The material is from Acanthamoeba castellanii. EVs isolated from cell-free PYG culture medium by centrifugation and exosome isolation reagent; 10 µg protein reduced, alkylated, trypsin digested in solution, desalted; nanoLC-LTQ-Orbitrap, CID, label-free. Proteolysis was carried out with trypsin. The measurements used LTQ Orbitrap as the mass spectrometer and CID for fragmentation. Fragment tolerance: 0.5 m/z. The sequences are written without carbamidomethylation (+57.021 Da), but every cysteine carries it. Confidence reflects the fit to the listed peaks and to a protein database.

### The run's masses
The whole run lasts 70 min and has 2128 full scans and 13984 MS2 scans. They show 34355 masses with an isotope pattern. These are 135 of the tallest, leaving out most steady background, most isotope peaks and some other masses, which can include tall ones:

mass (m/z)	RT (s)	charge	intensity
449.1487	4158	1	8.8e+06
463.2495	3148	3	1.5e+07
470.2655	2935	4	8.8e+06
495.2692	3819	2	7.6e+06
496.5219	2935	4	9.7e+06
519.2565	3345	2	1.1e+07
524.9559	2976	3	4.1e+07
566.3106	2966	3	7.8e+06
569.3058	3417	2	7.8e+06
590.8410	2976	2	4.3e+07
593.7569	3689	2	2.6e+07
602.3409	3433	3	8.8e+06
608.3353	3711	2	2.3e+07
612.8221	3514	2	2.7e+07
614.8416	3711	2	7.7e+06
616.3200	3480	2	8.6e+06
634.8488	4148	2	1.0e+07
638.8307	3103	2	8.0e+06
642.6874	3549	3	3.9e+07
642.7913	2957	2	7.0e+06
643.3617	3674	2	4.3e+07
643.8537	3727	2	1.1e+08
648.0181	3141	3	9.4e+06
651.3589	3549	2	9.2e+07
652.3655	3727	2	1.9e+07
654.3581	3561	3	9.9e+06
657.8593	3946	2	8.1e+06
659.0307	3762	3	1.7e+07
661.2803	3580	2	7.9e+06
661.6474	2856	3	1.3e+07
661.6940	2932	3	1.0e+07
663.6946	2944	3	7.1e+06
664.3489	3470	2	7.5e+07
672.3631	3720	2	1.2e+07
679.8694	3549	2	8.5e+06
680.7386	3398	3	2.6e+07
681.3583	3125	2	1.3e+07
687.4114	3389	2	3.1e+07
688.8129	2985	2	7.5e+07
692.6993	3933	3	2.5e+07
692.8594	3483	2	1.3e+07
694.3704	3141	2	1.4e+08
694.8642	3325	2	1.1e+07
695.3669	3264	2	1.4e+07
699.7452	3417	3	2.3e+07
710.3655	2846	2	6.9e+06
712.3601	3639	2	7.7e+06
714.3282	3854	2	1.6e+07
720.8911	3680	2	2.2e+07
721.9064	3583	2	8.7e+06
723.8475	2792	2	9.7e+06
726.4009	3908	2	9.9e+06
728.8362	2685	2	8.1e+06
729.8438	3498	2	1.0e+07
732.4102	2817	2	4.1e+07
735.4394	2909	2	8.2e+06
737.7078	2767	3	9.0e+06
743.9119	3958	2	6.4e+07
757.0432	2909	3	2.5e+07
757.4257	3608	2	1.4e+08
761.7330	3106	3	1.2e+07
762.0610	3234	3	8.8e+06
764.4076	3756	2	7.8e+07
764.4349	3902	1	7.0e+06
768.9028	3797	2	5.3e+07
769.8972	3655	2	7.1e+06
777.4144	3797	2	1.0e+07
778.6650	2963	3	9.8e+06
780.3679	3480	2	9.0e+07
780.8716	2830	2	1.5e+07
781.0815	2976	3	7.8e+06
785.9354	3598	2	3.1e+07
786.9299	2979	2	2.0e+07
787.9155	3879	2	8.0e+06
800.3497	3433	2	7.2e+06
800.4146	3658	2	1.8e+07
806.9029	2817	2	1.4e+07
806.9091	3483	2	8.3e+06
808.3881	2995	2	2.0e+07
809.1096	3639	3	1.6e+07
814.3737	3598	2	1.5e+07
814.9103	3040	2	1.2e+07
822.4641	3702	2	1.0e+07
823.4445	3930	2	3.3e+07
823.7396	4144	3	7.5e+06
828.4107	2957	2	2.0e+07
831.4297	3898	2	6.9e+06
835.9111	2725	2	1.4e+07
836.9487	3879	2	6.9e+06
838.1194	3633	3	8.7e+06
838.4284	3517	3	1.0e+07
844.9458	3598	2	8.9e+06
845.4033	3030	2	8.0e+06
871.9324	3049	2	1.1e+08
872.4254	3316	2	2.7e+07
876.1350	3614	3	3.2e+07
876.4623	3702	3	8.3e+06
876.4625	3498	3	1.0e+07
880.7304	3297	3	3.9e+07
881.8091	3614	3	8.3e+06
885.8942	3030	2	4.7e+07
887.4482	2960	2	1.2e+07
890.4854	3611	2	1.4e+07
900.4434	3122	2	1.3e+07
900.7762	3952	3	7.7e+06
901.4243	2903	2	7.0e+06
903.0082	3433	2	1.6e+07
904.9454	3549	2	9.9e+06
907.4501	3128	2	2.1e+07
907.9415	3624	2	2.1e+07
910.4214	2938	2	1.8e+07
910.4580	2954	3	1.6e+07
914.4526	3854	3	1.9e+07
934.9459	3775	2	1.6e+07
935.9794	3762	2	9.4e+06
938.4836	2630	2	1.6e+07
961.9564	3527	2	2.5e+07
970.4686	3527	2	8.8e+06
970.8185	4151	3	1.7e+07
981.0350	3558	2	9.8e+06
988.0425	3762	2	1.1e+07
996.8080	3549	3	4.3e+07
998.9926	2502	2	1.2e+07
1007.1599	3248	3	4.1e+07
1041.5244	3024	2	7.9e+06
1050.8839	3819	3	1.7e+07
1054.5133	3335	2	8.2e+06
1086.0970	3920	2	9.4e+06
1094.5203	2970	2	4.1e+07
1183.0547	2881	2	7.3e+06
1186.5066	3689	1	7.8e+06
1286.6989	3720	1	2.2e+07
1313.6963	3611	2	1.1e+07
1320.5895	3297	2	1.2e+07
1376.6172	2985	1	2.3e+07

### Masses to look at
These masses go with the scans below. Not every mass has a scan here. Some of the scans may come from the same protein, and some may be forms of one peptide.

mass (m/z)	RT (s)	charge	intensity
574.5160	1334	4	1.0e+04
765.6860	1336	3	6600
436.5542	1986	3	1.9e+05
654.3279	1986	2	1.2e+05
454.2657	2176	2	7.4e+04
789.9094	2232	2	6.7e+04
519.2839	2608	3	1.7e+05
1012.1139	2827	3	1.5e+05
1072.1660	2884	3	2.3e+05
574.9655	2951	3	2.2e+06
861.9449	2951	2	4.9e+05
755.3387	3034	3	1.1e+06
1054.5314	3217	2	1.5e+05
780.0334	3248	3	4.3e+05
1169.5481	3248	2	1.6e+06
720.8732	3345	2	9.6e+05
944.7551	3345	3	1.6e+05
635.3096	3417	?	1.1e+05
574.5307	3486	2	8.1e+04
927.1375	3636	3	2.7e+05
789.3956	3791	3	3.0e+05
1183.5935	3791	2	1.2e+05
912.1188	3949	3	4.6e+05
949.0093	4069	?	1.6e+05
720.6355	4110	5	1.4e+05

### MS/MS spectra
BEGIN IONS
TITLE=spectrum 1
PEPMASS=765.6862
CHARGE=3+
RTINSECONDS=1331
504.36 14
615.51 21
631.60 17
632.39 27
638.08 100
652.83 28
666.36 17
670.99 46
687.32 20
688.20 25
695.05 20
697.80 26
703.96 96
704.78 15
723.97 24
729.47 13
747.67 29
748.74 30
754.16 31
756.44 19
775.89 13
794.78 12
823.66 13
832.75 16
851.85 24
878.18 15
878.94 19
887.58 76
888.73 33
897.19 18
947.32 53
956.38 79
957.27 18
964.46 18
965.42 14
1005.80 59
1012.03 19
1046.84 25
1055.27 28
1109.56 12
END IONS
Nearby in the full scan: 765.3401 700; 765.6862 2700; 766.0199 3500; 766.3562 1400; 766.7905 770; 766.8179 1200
Proposed peptide: SVVVHADVDHGSGAGCDQAGTAGK (prob. 0.99)
Peak identities:
mz,ion
504.36,y6
632.39,y7
638.08,y20+++
666.36,b14++
670.99,y21+++
687.32,y15++
695.05,b15++
703.96,y22+++
794.78,y17++
832.75,b17++
851.85,y18++
887.58,y19++
956.38,y20++
964.46,y10
965.42,y10 isotope
1005.80,y21++
1055.27,y22++

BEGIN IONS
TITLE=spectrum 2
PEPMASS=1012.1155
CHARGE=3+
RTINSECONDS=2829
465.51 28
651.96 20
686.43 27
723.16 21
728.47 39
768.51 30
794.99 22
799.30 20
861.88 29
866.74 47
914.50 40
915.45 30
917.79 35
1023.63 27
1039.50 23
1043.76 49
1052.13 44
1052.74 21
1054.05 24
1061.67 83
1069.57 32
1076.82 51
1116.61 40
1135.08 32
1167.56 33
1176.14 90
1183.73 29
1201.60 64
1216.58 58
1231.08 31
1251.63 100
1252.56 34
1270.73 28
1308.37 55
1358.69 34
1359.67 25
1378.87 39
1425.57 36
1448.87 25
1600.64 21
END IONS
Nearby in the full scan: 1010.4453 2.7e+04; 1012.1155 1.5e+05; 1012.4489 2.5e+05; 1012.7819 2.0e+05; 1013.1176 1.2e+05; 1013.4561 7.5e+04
Proposed peptide: GPDDSDVEVQTTDNSDGTYTAVYALTGDK (prob. 0.60)
Peak identities:
mz,ion
651.96,y12++
686.43,b7
728.47,b14-H2O++
866.74,y8 or b17++
914.50,b9
915.45,b9 isotope
917.79,b18++
1183.73,y11-H2O
1201.60,y11
1251.63,b24++
1308.37,b25++
1358.69,b26++

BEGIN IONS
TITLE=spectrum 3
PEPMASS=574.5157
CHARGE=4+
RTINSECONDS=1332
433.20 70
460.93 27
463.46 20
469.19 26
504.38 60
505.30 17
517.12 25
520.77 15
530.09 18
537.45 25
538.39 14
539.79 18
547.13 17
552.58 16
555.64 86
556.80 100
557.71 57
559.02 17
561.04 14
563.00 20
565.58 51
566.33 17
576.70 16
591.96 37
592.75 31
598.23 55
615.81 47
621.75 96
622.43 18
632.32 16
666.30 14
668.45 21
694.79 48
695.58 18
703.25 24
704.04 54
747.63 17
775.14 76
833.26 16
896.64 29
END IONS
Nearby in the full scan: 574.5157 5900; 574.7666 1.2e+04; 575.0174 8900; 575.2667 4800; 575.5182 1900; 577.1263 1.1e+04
Same neutral mass as scan 1, in a different charge state and at about the same time. Shared peaks include that scan's b14++, b15++, y6, y7 and y22+++.
Proposed peptide: SVVVHADVDHGSGAGCDQAGTAGK (prob. 0.90)
Peak identities:
mz,ion
433.20,y5
504.38,y6
505.30,y6 isotope
517.12,b16+++
530.09,y17+++ or b10++
547.13,y12++
555.64,b17+++
559.02,b11++
598.23,b18+++
621.75,b19+++ or b13-H2O++
632.32,y7
666.30,b14++
694.79,b15++
704.04,y22+++
775.14,b16++
896.64,b18++

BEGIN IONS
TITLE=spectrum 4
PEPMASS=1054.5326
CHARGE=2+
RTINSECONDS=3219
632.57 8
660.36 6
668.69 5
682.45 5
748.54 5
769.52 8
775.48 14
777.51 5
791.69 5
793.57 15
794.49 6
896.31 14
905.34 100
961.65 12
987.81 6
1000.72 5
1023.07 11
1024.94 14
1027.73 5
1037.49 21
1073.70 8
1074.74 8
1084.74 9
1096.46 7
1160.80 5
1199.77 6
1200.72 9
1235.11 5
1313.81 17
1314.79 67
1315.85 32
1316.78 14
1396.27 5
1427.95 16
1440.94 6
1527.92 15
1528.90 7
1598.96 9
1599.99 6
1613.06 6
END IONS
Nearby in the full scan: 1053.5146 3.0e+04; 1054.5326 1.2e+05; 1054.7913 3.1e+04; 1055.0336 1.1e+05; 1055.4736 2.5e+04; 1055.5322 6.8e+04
Proposed peptide: VSIPIATLNDGEETTAWYK (prob. 0.99)
Peak identities:
mz,ion
668.69,y5
769.52,y6
896.31,y16-H2O++
905.34,y16++
961.65,y17++
1024.94,b10
1027.73,y8
1084.74,y9
1199.77,y10
1313.81,y11
1440.94,b14
1527.92,y13
1528.90,y13 isotope
1598.96,y14
1599.99,y14 isotope
1613.06,b16

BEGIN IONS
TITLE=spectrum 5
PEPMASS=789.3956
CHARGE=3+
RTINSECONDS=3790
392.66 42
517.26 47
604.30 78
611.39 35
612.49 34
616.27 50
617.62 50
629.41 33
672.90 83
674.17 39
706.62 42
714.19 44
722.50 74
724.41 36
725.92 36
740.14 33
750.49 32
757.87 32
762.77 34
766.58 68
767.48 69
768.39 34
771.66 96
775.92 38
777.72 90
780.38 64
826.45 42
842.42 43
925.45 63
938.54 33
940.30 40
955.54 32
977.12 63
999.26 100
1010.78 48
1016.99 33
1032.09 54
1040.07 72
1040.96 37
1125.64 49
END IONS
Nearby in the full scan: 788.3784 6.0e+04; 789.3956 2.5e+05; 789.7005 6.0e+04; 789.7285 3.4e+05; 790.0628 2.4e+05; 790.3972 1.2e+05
Proposed peptide: TWAEGPALEGLVDNEPGLFTIH (prob. 0.90)
Peak identities:
mz,ion
517.26,y4
706.62,y13++
826.45,b8
925.45,b18++
940.30,y18++
955.54,b9
999.26,b19++
1040.07,y20++
1125.64,b11

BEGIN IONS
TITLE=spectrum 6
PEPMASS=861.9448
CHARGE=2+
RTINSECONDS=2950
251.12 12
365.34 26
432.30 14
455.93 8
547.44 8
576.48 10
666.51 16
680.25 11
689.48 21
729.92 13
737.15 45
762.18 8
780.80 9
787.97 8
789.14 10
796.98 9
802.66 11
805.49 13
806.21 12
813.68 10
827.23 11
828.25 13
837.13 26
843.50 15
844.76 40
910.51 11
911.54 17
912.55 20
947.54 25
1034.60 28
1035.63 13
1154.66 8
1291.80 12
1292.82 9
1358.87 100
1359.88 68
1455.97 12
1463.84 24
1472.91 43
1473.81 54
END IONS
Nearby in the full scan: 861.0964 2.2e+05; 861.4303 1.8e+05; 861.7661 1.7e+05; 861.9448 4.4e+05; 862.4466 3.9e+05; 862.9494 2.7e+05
Proposed peptide: LHNPNLSWLTDGDLK (prob. 0.99)
Peak identities:
mz,ion
251.12,b2
365.34,b3
432.30,y4
547.44,y5
576.48,b5
680.25,y12++
689.48,b6
737.15,y13++
789.14,b14++
805.49,y14++
947.54,y8
1034.60,y9
1035.63,y9 isotope
1291.80,b11
1292.82,b11 isotope
1358.87,y12
1359.88,y12 isotope
1463.84,b13
1472.91,y13

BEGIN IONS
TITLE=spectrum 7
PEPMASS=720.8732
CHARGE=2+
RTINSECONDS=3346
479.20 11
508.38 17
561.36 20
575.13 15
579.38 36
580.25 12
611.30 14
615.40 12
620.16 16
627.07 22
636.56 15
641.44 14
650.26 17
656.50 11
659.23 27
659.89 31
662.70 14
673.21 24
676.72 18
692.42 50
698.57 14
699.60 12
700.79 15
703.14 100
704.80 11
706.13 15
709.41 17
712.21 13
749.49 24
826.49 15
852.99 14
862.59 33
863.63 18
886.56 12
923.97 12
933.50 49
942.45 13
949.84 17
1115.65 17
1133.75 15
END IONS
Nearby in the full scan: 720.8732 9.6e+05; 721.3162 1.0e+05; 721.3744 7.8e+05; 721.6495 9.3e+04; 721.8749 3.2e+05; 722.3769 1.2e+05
Proposed peptide: LACYQIIASITTS (prob. 0.99)
Peak identities:
mz,ion
508.38,y5 or b4
561.36,y6-H2O
579.38,y6
580.25,y6 isotope
692.42,y7
712.21,precursor-H2O++
749.49,b6
862.59,b7
863.63,b7 isotope
933.50,y9 or b8
1115.65,b10-H2O
1133.75,b10

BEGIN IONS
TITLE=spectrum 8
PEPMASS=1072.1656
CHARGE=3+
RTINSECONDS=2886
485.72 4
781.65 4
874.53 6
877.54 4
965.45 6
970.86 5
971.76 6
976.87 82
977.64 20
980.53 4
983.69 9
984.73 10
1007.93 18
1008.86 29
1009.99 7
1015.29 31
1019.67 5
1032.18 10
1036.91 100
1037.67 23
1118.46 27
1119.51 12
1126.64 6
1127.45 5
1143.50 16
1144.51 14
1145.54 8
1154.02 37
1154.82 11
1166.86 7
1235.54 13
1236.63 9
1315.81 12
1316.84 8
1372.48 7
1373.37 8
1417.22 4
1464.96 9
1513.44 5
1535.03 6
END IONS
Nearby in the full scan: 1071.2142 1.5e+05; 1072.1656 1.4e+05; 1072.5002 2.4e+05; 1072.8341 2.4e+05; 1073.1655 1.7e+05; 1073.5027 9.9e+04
Proposed peptide: TADPSNCYAYGPGLEGADTYQPAHFTIVAK (prob. 0.90)
Peak identities:
mz,ion
781.65,y14++
874.53,y16++
965.45,y9-H2O
976.87,y27+++
980.53,b9
983.69,y9
1007.93,y19++
1015.29,y28+++
1036.91,y20++
1118.46,y21++
1143.50,b10
1144.51,b10 isotope
1154.02,y22++
1235.54,y23++
1372.48,y25++
1535.03,b29++

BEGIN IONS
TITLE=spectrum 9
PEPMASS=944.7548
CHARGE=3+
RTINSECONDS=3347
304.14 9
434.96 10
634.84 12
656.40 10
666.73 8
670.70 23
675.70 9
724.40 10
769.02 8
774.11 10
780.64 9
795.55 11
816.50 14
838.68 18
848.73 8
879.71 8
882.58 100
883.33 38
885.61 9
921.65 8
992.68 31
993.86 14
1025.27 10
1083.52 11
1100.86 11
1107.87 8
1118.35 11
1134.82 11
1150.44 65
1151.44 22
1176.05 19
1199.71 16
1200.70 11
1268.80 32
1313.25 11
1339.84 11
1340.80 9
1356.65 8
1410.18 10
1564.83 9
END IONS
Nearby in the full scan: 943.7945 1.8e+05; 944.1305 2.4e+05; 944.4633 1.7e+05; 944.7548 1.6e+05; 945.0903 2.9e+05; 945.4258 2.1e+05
Proposed peptide: DGMMVSYGGEEHTVAPYEVLTFEDR (prob. 0.90)
Peak identities:
mz,ion
304.14,b3
434.96,b4
634.84,y10++
774.11,b15-H2O++
1025.27,y18++
1083.52,b20++
1150.44,y20++
1199.71,y21++
1268.80,y10
1339.84,y11
1340.80,y11 isotope
1564.83,b15

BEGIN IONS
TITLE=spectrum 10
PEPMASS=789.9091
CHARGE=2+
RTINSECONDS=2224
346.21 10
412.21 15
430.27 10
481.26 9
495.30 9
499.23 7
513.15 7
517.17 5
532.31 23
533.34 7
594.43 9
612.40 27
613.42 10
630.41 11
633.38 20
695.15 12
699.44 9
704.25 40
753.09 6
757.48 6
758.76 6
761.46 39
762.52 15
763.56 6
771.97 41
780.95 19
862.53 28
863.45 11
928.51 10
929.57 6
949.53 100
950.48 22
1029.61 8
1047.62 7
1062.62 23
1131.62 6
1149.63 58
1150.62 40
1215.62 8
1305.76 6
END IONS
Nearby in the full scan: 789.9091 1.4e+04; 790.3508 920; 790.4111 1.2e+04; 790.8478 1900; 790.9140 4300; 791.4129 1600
Proposed peptide: TATGVSISTGATWAQK (prob. 0.99)
Peak identities:
mz,ion
346.21,y3
412.21,b5-H2O
430.27,b5
499.23,b6-H2O
517.17,b6
532.31,y4
533.34,y4 isotope
612.40,b7-H2O
613.42,b7-H2O isotope
630.41,b7
633.38,y5
699.44,b8-H2O
704.25,y14++ or y6
761.46,y7
762.52,y7 isotope
780.95,precursor-H2O++
862.53,y8
863.45,y8 isotope
928.51,b11-H2O
929.57,b11-H2O isotope
949.53,y9
950.48,y9 isotope
1029.61,b12-H2O
1047.62,b12
1062.62,y10
1131.62,y11-H2O
1149.63,y11
1150.62,y11 isotope
1215.62,b13-H2O
1305.76,y13

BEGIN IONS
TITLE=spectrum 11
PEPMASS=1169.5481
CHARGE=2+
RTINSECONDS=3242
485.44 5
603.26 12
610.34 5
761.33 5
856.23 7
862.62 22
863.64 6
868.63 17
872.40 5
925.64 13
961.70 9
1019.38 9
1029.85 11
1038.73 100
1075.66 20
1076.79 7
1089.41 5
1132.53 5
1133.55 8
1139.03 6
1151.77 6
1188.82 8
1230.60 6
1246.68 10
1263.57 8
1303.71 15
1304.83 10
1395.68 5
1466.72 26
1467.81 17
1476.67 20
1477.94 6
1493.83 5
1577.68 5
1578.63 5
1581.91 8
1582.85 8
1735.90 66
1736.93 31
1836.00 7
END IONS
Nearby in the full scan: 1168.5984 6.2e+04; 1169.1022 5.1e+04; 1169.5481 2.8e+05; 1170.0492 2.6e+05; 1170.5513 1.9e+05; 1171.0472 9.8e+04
Proposed peptide: FDPENPGDYDINVTFEGAPIK (prob. 0.99)
Peak identities:
mz,ion
485.44,y5
603.26,b5
761.33,y7
862.62,y8
863.64,y8 isotope
868.63,y16++
872.40,b8
925.64,y17++
961.70,y9
1038.73,y19++
1075.66,y10
1076.79,y10 isotope
1132.53,b10-H2O
1133.55,b10-NH3
1188.82,y11
1246.68,b11-NH3
1263.57,b11
1303.71,y12
1304.83,y12 isotope
1466.72,y13
1467.81,y13 isotope
1476.67,b13
1577.68,b14
1578.63,b14 isotope
1581.91,y14
1582.85,y14 isotope
1735.90,y16
1736.93,y16 isotope

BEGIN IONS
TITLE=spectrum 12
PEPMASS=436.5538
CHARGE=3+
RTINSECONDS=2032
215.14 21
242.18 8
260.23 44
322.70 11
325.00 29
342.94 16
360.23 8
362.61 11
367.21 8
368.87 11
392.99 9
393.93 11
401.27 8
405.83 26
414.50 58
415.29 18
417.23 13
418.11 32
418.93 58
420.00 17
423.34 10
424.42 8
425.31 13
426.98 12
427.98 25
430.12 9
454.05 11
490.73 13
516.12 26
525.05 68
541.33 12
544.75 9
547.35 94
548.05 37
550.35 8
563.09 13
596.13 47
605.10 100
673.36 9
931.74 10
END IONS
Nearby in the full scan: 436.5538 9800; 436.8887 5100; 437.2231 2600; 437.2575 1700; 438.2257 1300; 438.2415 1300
Proposed peptide: VDGGDKFDVDIK (prob. 0.99)
Peak identities:
mz,ion
215.14,b2
242.18,y2-H2O
260.23,y2
368.87,y6++
418.11,b8++
490.73,y8++
525.05,b10++
547.35,y10++
605.10,y11++

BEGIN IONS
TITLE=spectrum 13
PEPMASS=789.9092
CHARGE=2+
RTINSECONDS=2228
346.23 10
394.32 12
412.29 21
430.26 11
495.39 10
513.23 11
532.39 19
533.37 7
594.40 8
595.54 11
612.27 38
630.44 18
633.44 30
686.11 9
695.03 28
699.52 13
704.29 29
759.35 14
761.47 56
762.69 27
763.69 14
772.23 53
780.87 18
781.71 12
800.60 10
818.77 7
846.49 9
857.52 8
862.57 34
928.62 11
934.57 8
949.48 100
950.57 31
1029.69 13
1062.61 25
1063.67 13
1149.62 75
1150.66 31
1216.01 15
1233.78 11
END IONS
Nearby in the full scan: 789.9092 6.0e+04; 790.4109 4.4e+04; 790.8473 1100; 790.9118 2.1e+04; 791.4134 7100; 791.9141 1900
The same precursor as scan 10 and at about the same time. The peaks in common include scan 10's y3, y4, y5, y7, y8, y9, y10 and y11.
Proposed peptide: TATGVSISTGATWAQK (prob. 0.99)
Peak identities:
mz,ion
346.23,y3
412.29,b5-H2O
430.26,b5
532.39,y4
533.37,y4 isotope
612.27,b7-H2O
630.44,b7
633.44,y5
699.52,b8-H2O
704.29,y6 or y14++
761.47,y7
780.87,precursor-H2O++
857.52,b10-H2O
862.57,y8
928.62,b11-H2O
949.48,y9
950.57,y9 isotope
1062.61,y10
1063.67,y10 isotope
1149.62,y11
1150.66,y11 isotope
1233.78,b13

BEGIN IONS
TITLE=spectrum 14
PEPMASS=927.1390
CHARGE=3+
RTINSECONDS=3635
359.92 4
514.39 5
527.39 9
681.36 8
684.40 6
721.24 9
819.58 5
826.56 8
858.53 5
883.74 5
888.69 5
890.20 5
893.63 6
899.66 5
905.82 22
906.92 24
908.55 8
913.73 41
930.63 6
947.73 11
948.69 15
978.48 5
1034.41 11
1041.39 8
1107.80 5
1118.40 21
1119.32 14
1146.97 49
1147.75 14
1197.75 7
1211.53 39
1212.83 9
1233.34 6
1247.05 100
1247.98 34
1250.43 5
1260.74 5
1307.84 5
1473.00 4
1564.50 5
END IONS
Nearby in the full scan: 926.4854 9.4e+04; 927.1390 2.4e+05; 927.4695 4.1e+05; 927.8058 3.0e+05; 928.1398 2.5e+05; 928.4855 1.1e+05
Relative to scan 5, the neutral mass is about 413.23 Da heavier. The peaks in common include that scan's b8. Shifted by that mass, divided by the ion's charge: scan 5's y4 to 930.63 (y8 here), y18++ to 1146.97 (y22++ here), y20++ to 1247.05 (y24++ here).
Proposed peptide: TWAEGPALEGLVDNEPGLFTIHAVDK (prob. 0.90)
Peak identities:
mz,ion
527.39,b5-H2O
721.24,y13++
826.56,b8
893.63,y25+++
930.63,y8
1034.41,y19++
1107.80,b11-H2O
1118.40,y21++
1146.97,y22++
1197.75,y11
1211.53,y23++
1247.05,y24++

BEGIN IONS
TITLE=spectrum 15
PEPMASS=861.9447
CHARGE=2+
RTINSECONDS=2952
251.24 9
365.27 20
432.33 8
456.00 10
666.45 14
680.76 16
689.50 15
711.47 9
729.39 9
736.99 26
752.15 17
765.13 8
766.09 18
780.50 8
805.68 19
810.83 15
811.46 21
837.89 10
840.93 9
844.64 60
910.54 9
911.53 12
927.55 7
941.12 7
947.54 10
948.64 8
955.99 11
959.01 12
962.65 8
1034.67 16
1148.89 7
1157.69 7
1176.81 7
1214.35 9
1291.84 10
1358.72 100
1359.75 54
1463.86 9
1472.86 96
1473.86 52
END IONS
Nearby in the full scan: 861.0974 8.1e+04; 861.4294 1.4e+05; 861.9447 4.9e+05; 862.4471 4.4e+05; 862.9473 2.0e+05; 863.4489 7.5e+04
Same precursor as scan 6 and at about the same time. Recurring here: that scan's b13, y4, y8, y9, y12, y13, y13++ and y14++.
Proposed peptide: LHNPNLSWLTDGDLK (prob. 0.99)
Peak identities:
mz,ion
251.24,b2
365.27,b3
432.33,y4
689.50,b6
736.99,y13++
805.68,y14++
947.54,y8
962.65,b8
1034.67,y9
1176.81,b10
1291.84,b11
1358.72,y12
1359.75,y12 isotope
1463.86,b13
1472.86,y13
1473.86,y13 isotope

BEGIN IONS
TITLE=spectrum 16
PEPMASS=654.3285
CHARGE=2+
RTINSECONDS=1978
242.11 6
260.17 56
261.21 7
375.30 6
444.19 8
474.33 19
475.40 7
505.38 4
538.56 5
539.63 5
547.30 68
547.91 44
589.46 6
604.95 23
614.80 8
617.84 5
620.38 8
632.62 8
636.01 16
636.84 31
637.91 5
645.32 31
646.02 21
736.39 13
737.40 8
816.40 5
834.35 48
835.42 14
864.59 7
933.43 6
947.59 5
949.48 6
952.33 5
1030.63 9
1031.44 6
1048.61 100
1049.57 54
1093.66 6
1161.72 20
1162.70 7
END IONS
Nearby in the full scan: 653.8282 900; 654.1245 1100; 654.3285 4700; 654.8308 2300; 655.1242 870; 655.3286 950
The same neutral mass as scan 12, at another charge. Shared peaks include scan 12's y2, y10++ and y11++.
Proposed peptide: VDGGDKFDVDIK (prob. 0.99)
Peak identities:
mz,ion
242.11,y2-H2O
260.17,y2
375.30,y3
444.19,b5
474.33,y4
475.40,y4 isotope
547.30,y10++
589.46,y5
604.95,y11++
645.32,precursor-H2O++
736.39,y6
737.40,y6 isotope
816.40,b8-H2O
834.35,b8
835.42,b8 isotope
864.59,y7
933.43,b9
1048.61,b10
1049.57,b10 isotope
1093.66,y10
1161.72,b11
1162.70,b11 isotope

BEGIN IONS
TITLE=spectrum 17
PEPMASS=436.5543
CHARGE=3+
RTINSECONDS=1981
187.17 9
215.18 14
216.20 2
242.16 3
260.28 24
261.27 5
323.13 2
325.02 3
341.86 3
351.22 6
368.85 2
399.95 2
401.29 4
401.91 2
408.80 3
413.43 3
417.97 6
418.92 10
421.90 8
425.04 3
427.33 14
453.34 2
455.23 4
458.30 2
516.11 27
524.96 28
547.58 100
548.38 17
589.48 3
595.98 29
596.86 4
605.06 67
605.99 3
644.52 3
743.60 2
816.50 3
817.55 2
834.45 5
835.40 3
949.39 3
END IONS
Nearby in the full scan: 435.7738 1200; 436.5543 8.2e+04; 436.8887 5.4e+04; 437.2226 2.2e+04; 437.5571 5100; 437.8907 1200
The same neutral mass as scan 16, at another charge and at about the same time. The peaks in common include scan 16's b8, y2, y5, y10++ and y11++.
Proposed peptide: VDGGDKFDVDIK (prob. 0.99)
Peak identities:
mz,ion
187.17,a2
215.18,b2
242.16,y2-H2O
260.28,y2
368.85,y6++
417.97,b8++
524.96,b10++
547.58,y10++
589.48,y5
595.98,y11-H2O++
605.06,y11++
816.50,b8-H2O
834.45,b8
835.40,b8 isotope

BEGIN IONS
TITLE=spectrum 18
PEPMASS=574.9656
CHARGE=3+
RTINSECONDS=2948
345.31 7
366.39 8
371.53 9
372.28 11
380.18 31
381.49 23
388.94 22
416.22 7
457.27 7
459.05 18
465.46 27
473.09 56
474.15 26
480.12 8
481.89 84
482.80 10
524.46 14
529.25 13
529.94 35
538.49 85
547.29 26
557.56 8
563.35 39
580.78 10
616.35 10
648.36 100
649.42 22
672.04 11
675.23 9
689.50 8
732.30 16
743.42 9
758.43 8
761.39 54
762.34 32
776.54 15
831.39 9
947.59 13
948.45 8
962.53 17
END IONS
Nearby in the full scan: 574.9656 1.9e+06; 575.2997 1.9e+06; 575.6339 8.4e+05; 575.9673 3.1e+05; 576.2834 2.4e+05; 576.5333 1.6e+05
Same neutral mass as scan 6, at another charge and at about the same time. Recurring here: scan 6's b6, y5 and y8.
Proposed peptide: LHNPNLSWLTDGDLK (prob. 0.99)
Peak identities:
mz,ion
345.31,b6++
372.28,y7-H2O++
381.49,y7++
388.94,b7++
465.46,y8-H2O++
481.89,b8++
529.25,y5-H2O or b9-H2O++
538.49,b9++
547.29,y5
648.36,y6
649.42,y6 isotope
675.23,b12++
689.50,b6
732.30,b13++
743.42,y7-H2O
758.43,b7-H2O
761.39,y7
762.34,y7 isotope
776.54,b7
947.59,y8
948.45,y8 isotope
962.53,b8

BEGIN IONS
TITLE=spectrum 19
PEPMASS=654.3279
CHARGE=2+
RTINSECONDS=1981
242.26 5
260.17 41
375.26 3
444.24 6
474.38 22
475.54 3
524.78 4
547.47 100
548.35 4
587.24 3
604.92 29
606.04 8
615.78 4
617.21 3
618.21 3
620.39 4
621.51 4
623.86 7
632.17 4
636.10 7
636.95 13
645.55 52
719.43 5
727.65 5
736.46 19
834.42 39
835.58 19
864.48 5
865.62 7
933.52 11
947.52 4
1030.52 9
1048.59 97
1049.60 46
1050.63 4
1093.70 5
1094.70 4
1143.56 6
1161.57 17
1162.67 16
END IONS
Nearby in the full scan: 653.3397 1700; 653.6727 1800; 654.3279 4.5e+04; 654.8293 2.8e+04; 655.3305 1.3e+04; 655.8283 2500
Same neutral mass as scan 17, in a different charge state and at about the same time. The peaks in common include scan 17's b8, b10++, y2, y10++ and y11++.
Proposed peptide: VDGGDKFDVDIK (prob. 0.99)
Peak identities:
mz,ion
242.26,y2-H2O
260.17,y2
375.26,y3
444.24,b5
474.38,y4
475.54,y4 isotope
524.78,b10++
547.47,y10++
604.92,y11++
645.55,precursor-H2O++
736.46,y6
834.42,b8
835.58,b8 isotope
864.48,y7
933.52,b9
1030.52,b10-H2O
1048.59,b10
1049.60,b10 isotope
1093.70,y10
1094.70,y10 isotope
1143.56,b11-H2O
1161.57,b11

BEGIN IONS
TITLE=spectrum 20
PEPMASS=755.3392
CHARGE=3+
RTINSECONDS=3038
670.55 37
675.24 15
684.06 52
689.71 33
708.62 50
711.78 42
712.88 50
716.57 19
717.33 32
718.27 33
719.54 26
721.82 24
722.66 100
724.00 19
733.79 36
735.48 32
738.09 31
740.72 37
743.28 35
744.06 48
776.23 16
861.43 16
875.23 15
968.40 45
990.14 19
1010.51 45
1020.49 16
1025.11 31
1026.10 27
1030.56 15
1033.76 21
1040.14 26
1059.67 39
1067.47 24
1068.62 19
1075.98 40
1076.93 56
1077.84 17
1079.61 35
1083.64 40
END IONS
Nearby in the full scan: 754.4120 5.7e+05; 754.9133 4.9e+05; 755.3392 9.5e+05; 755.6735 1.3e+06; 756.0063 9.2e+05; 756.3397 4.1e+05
Proposed peptide: unidentified

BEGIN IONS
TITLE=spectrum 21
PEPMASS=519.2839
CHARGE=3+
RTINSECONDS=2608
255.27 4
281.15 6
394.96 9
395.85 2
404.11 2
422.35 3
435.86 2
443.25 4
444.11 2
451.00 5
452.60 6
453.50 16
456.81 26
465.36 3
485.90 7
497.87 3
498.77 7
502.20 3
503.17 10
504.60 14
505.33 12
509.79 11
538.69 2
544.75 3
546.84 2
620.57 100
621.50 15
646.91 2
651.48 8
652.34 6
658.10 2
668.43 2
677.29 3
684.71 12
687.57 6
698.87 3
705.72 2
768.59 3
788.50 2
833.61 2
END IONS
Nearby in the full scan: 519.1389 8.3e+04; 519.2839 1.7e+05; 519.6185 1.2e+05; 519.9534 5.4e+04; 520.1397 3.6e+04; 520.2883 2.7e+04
Proposed peptide: TSKPLGAIHFGWGGK (prob. 0.95)
Peak identities:
mz,ion
394.96,y7++
453.50,b9++
456.81,y13+++
620.57,y12++
651.48,y6
684.71,y13++
768.59,b8
788.50,y7

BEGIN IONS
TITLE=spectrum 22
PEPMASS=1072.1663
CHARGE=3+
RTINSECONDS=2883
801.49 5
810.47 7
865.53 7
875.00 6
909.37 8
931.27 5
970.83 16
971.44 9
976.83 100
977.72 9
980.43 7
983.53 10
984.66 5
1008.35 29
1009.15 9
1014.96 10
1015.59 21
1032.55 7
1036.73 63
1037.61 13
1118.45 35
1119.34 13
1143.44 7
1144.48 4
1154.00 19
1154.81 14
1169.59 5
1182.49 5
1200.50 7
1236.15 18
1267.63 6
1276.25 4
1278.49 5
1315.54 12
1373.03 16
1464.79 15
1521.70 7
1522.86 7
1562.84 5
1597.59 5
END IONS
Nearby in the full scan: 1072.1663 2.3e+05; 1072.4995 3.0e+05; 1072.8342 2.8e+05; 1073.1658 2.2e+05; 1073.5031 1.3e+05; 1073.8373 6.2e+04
The same precursor as scan 8 and at about the same time. Shared peaks include scan 8's b10, y9, y19++, y20++, y21++, y22++, y27+++ and y28+++.
Proposed peptide: TADPSNCYAYGPGLEGADTYQPAHFTIVAK (prob. 0.90)
Peak identities:
mz,ion
865.53,y16-H2O++
909.37,b8
931.27,y17++
976.83,y27+++
980.43,b9
983.53,y9
984.66,y9 isotope
1008.35,y19++
1014.96,y28+++
1036.73,y20++
1118.45,y21++
1143.44,b10
1144.48,b10 isotope
1154.00,y22++
1182.49,b11-H2O
1200.50,b11
1315.54,y24++
1521.70,y28++

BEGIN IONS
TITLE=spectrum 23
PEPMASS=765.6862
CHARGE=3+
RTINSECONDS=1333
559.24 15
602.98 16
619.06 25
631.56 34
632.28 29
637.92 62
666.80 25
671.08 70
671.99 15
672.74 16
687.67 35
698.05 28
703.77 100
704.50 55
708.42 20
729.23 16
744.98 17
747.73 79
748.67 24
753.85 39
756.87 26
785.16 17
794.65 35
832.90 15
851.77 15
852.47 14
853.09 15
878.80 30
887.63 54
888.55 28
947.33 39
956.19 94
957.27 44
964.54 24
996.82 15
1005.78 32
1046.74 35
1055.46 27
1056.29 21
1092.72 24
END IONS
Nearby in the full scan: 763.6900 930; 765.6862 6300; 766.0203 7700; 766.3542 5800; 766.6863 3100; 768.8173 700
The same precursor as scan 1 and at about the same time. Recurring here: scan 1's y15++, y17++, y19++, y20++, y20+++, y21++, y21+++ and y22++.
Proposed peptide: SVVVHADVDHGSGAGCDQAGTAGK (prob. 0.99)
Peak identities:
mz,ion
559.24,b11++
619.06,y14++
637.92,y20+++
666.80,b14++
671.08,y21+++
687.67,y15++
708.42,b7
744.98,y16++
747.73,y8
748.67,y8 isotope
794.65,y17++
887.63,y19++
956.19,y20++
964.54,y10
1005.78,y21++
1046.74,b22++
1055.46,y22++
1092.72,y12

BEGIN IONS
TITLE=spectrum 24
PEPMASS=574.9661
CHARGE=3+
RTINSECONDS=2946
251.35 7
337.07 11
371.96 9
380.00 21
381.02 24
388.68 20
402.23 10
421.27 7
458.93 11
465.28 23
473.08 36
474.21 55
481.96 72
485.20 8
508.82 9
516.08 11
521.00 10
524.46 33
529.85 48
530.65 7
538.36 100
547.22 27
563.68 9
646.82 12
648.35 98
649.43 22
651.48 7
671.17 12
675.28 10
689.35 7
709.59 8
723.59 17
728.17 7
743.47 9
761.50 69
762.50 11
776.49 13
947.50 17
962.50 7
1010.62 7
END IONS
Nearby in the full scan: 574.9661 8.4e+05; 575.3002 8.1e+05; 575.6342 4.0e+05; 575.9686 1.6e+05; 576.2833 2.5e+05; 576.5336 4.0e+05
The same neutral mass as scan 6, in a different charge state and at about the same time. Recurring here: scan 6's b2, b6, y5 and y8.
Proposed peptide: LHNPNLSWLTDGDLK (prob. 0.99)
Peak identities:
mz,ion
251.35,b2
380.00,b7-H2O++
388.68,b7++
465.28,y8-H2O++
474.21,y8++
481.96,b8++
508.82,y9-H2O++
538.36,b9++
547.22,y5
646.82,b11++
648.35,y6
649.43,y6 isotope
675.28,b12++
689.35,b6
723.59,b13-H2O++
728.17,y13-H2O++
761.50,y7
762.50,y7 isotope
776.49,b7
947.50,y8
962.50,b8

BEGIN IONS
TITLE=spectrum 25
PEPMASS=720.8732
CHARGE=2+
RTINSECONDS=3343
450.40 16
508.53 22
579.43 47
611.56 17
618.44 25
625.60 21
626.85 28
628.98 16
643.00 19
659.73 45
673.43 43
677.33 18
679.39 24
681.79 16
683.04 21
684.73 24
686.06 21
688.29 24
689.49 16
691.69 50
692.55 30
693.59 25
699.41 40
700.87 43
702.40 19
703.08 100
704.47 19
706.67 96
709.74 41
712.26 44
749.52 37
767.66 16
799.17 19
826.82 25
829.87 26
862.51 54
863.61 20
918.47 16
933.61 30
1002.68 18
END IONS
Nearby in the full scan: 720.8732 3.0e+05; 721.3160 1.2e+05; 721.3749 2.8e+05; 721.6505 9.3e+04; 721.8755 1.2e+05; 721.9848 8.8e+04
The same precursor as scan 7 and at about the same time. Shared peaks include scan 7's b6, b7, y6 and y7.
Proposed peptide: LACYQIIASITTS (prob. 0.90)
Peak identities:
mz,ion
508.53,y5 or b4
579.43,y6
618.44,b5-H2O
692.55,y7
712.26,precursor-H2O++
749.52,b6
862.51,b7
863.61,b7 isotope
933.61,y9 or b8
1002.68,b9-H2O

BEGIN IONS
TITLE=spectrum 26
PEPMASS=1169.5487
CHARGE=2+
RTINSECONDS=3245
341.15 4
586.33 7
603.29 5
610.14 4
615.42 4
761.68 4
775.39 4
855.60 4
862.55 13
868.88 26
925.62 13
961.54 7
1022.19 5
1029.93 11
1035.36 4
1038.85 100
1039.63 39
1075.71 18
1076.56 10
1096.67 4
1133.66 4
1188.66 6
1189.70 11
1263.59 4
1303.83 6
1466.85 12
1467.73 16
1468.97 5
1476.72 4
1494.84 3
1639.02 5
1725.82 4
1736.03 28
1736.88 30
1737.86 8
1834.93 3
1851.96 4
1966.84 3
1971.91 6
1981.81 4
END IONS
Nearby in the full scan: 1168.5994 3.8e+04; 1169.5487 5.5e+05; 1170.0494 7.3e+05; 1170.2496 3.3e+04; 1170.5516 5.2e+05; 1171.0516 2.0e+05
Same precursor as scan 11 and at about the same time. Recurring here: scan 11's y10, y11, y12, y13, y16, y16++, y17++ and y19++.
Proposed peptide: FDPENPGDYDINVTFEGAPIK (prob. 0.99)
Peak identities:
mz,ion
586.33,b5-NH3
603.29,b5
761.68,y7
855.60,b8-NH3
862.55,y8
868.88,y16++
925.62,y17++
961.54,y9
1029.93,y19-H2O++ or y19-NH3++
1035.36,b9
1038.85,y19++
1075.71,y10
1076.56,y10 isotope
1133.66,b10-NH3
1188.66,y11
1263.59,b11
1303.83,y12
1466.85,y13
1476.72,b13
1639.02,y15
1736.03,y16
1736.88,y16 isotope
1981.81,b18

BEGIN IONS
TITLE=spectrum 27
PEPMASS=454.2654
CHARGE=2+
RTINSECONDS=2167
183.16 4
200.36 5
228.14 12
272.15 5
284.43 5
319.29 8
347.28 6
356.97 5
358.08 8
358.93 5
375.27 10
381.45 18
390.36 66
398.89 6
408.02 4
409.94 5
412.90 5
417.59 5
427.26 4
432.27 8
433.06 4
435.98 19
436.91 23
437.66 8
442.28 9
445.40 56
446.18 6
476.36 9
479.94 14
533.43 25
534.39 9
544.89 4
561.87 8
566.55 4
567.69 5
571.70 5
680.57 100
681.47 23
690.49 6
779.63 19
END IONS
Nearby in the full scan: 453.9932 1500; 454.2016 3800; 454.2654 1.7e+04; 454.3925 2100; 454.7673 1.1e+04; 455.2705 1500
Proposed peptide: GAVFTITAK (prob. 0.95)
Peak identities:
mz,ion
228.14,b3
319.29,y3
347.28,a4
375.27,b4
381.45,y7-H2O++
390.36,y7++
445.40,precursor-H2O++
476.36,b5
533.43,y5
534.39,y5 isotope
680.57,y6
681.47,y6 isotope
690.49,b7
779.63,y7

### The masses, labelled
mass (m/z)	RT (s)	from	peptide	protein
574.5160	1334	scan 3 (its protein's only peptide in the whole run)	SVVVHADVDHGSGAGCDQAGTAGK	Superoxide dismutase [cu-zn], putative (L8HHC8) (rests on one peptide)
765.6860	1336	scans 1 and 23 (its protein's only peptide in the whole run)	SVVVHADVDHGSGAGCDQAGTAGK	Superoxide dismutase [cu-zn], putative (L8HHC8) (rests on one peptide)
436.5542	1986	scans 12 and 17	VDGGDKFDVDIK	Gelation factor, putative (L8H3N1)
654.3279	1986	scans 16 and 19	VDGGDKFDVDIK	Gelation factor, putative (L8H3N1)
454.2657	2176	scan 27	GAVFTITAK	Gelation factor, putative (L8H3N1)
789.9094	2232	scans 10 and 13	TATGVSISTGATWAQK	Uncharacterized protein (L8GPR8)
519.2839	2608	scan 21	TSKPLGAIHFGWGGK	Uncharacterized protein (L8GEA7)
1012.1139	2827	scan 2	GPDDSDVEVQTTDNSDGTYTAVYALTGDK (uncertain)	Gelation factor, putative (L8H3N1), if the peptide is right
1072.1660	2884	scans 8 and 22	TADPSNCYAYGPGLEGADTYQPAHFTIVAK	Gelation factor, putative (L8H3N1)
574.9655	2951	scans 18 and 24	LHNPNLSWLTDGDLK	GM2activator protein (L8GII7)
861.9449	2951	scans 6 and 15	LHNPNLSWLTDGDLK	GM2activator protein (L8GII7)
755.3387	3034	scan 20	unlabelled	-
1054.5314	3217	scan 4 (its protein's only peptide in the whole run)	VSIPIATLNDGEETTAWYK	Calponin domain containing protein (L8HCM5) (rests on one peptide)
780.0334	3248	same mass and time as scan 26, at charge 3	FDPENPGDYDINVTFEGAPIK	Gelation factor, putative (L8H3N1)
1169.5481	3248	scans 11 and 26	FDPENPGDYDINVTFEGAPIK	Gelation factor, putative (L8H3N1)
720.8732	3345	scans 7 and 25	LACYQIIASITTS	GM2activator protein (L8GII7)
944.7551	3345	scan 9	DGMMVSYGGEEHTVAPYEVLTFEDR	Uncharacterized protein (L8GEA7)
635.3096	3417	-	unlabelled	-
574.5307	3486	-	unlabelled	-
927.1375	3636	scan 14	TWAEGPALEGLVDNEPGLFTIHAVDK	Gelation factor, putative (L8H3N1)
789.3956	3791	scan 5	TWAEGPALEGLVDNEPGLFTIH	Gelation factor, putative (L8H3N1)
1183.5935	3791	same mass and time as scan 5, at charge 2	TWAEGPALEGLVDNEPGLFTIH	Gelation factor, putative (L8H3N1)
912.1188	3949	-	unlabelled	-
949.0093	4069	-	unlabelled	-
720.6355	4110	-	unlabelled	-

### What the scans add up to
- Scans 5, 8, 11, 12, 14, 16, 17, 19, 22, 26 and 27: 6 peptides of Gelation factor, putative (ACA1_133600, L8H3N1). These scans cover residues 245-274, 551-576, 582-593, 615-635 and 713-721 of its 735 residues. Scan 2 may belong here too.
- Scans 6, 7, 15, 18, 24 and 25: 2 peptides of GM2activator protein (ACA1_091540, L8GII7). These scans cover residues 177-191 and 204-216 of its 216 residues.
- Scans 9 and 21: 2 peptides of Uncharacterized protein (ACA1_388690, L8GEA7). These scans cover residues 43-57 and 126-150 of its 152 residues.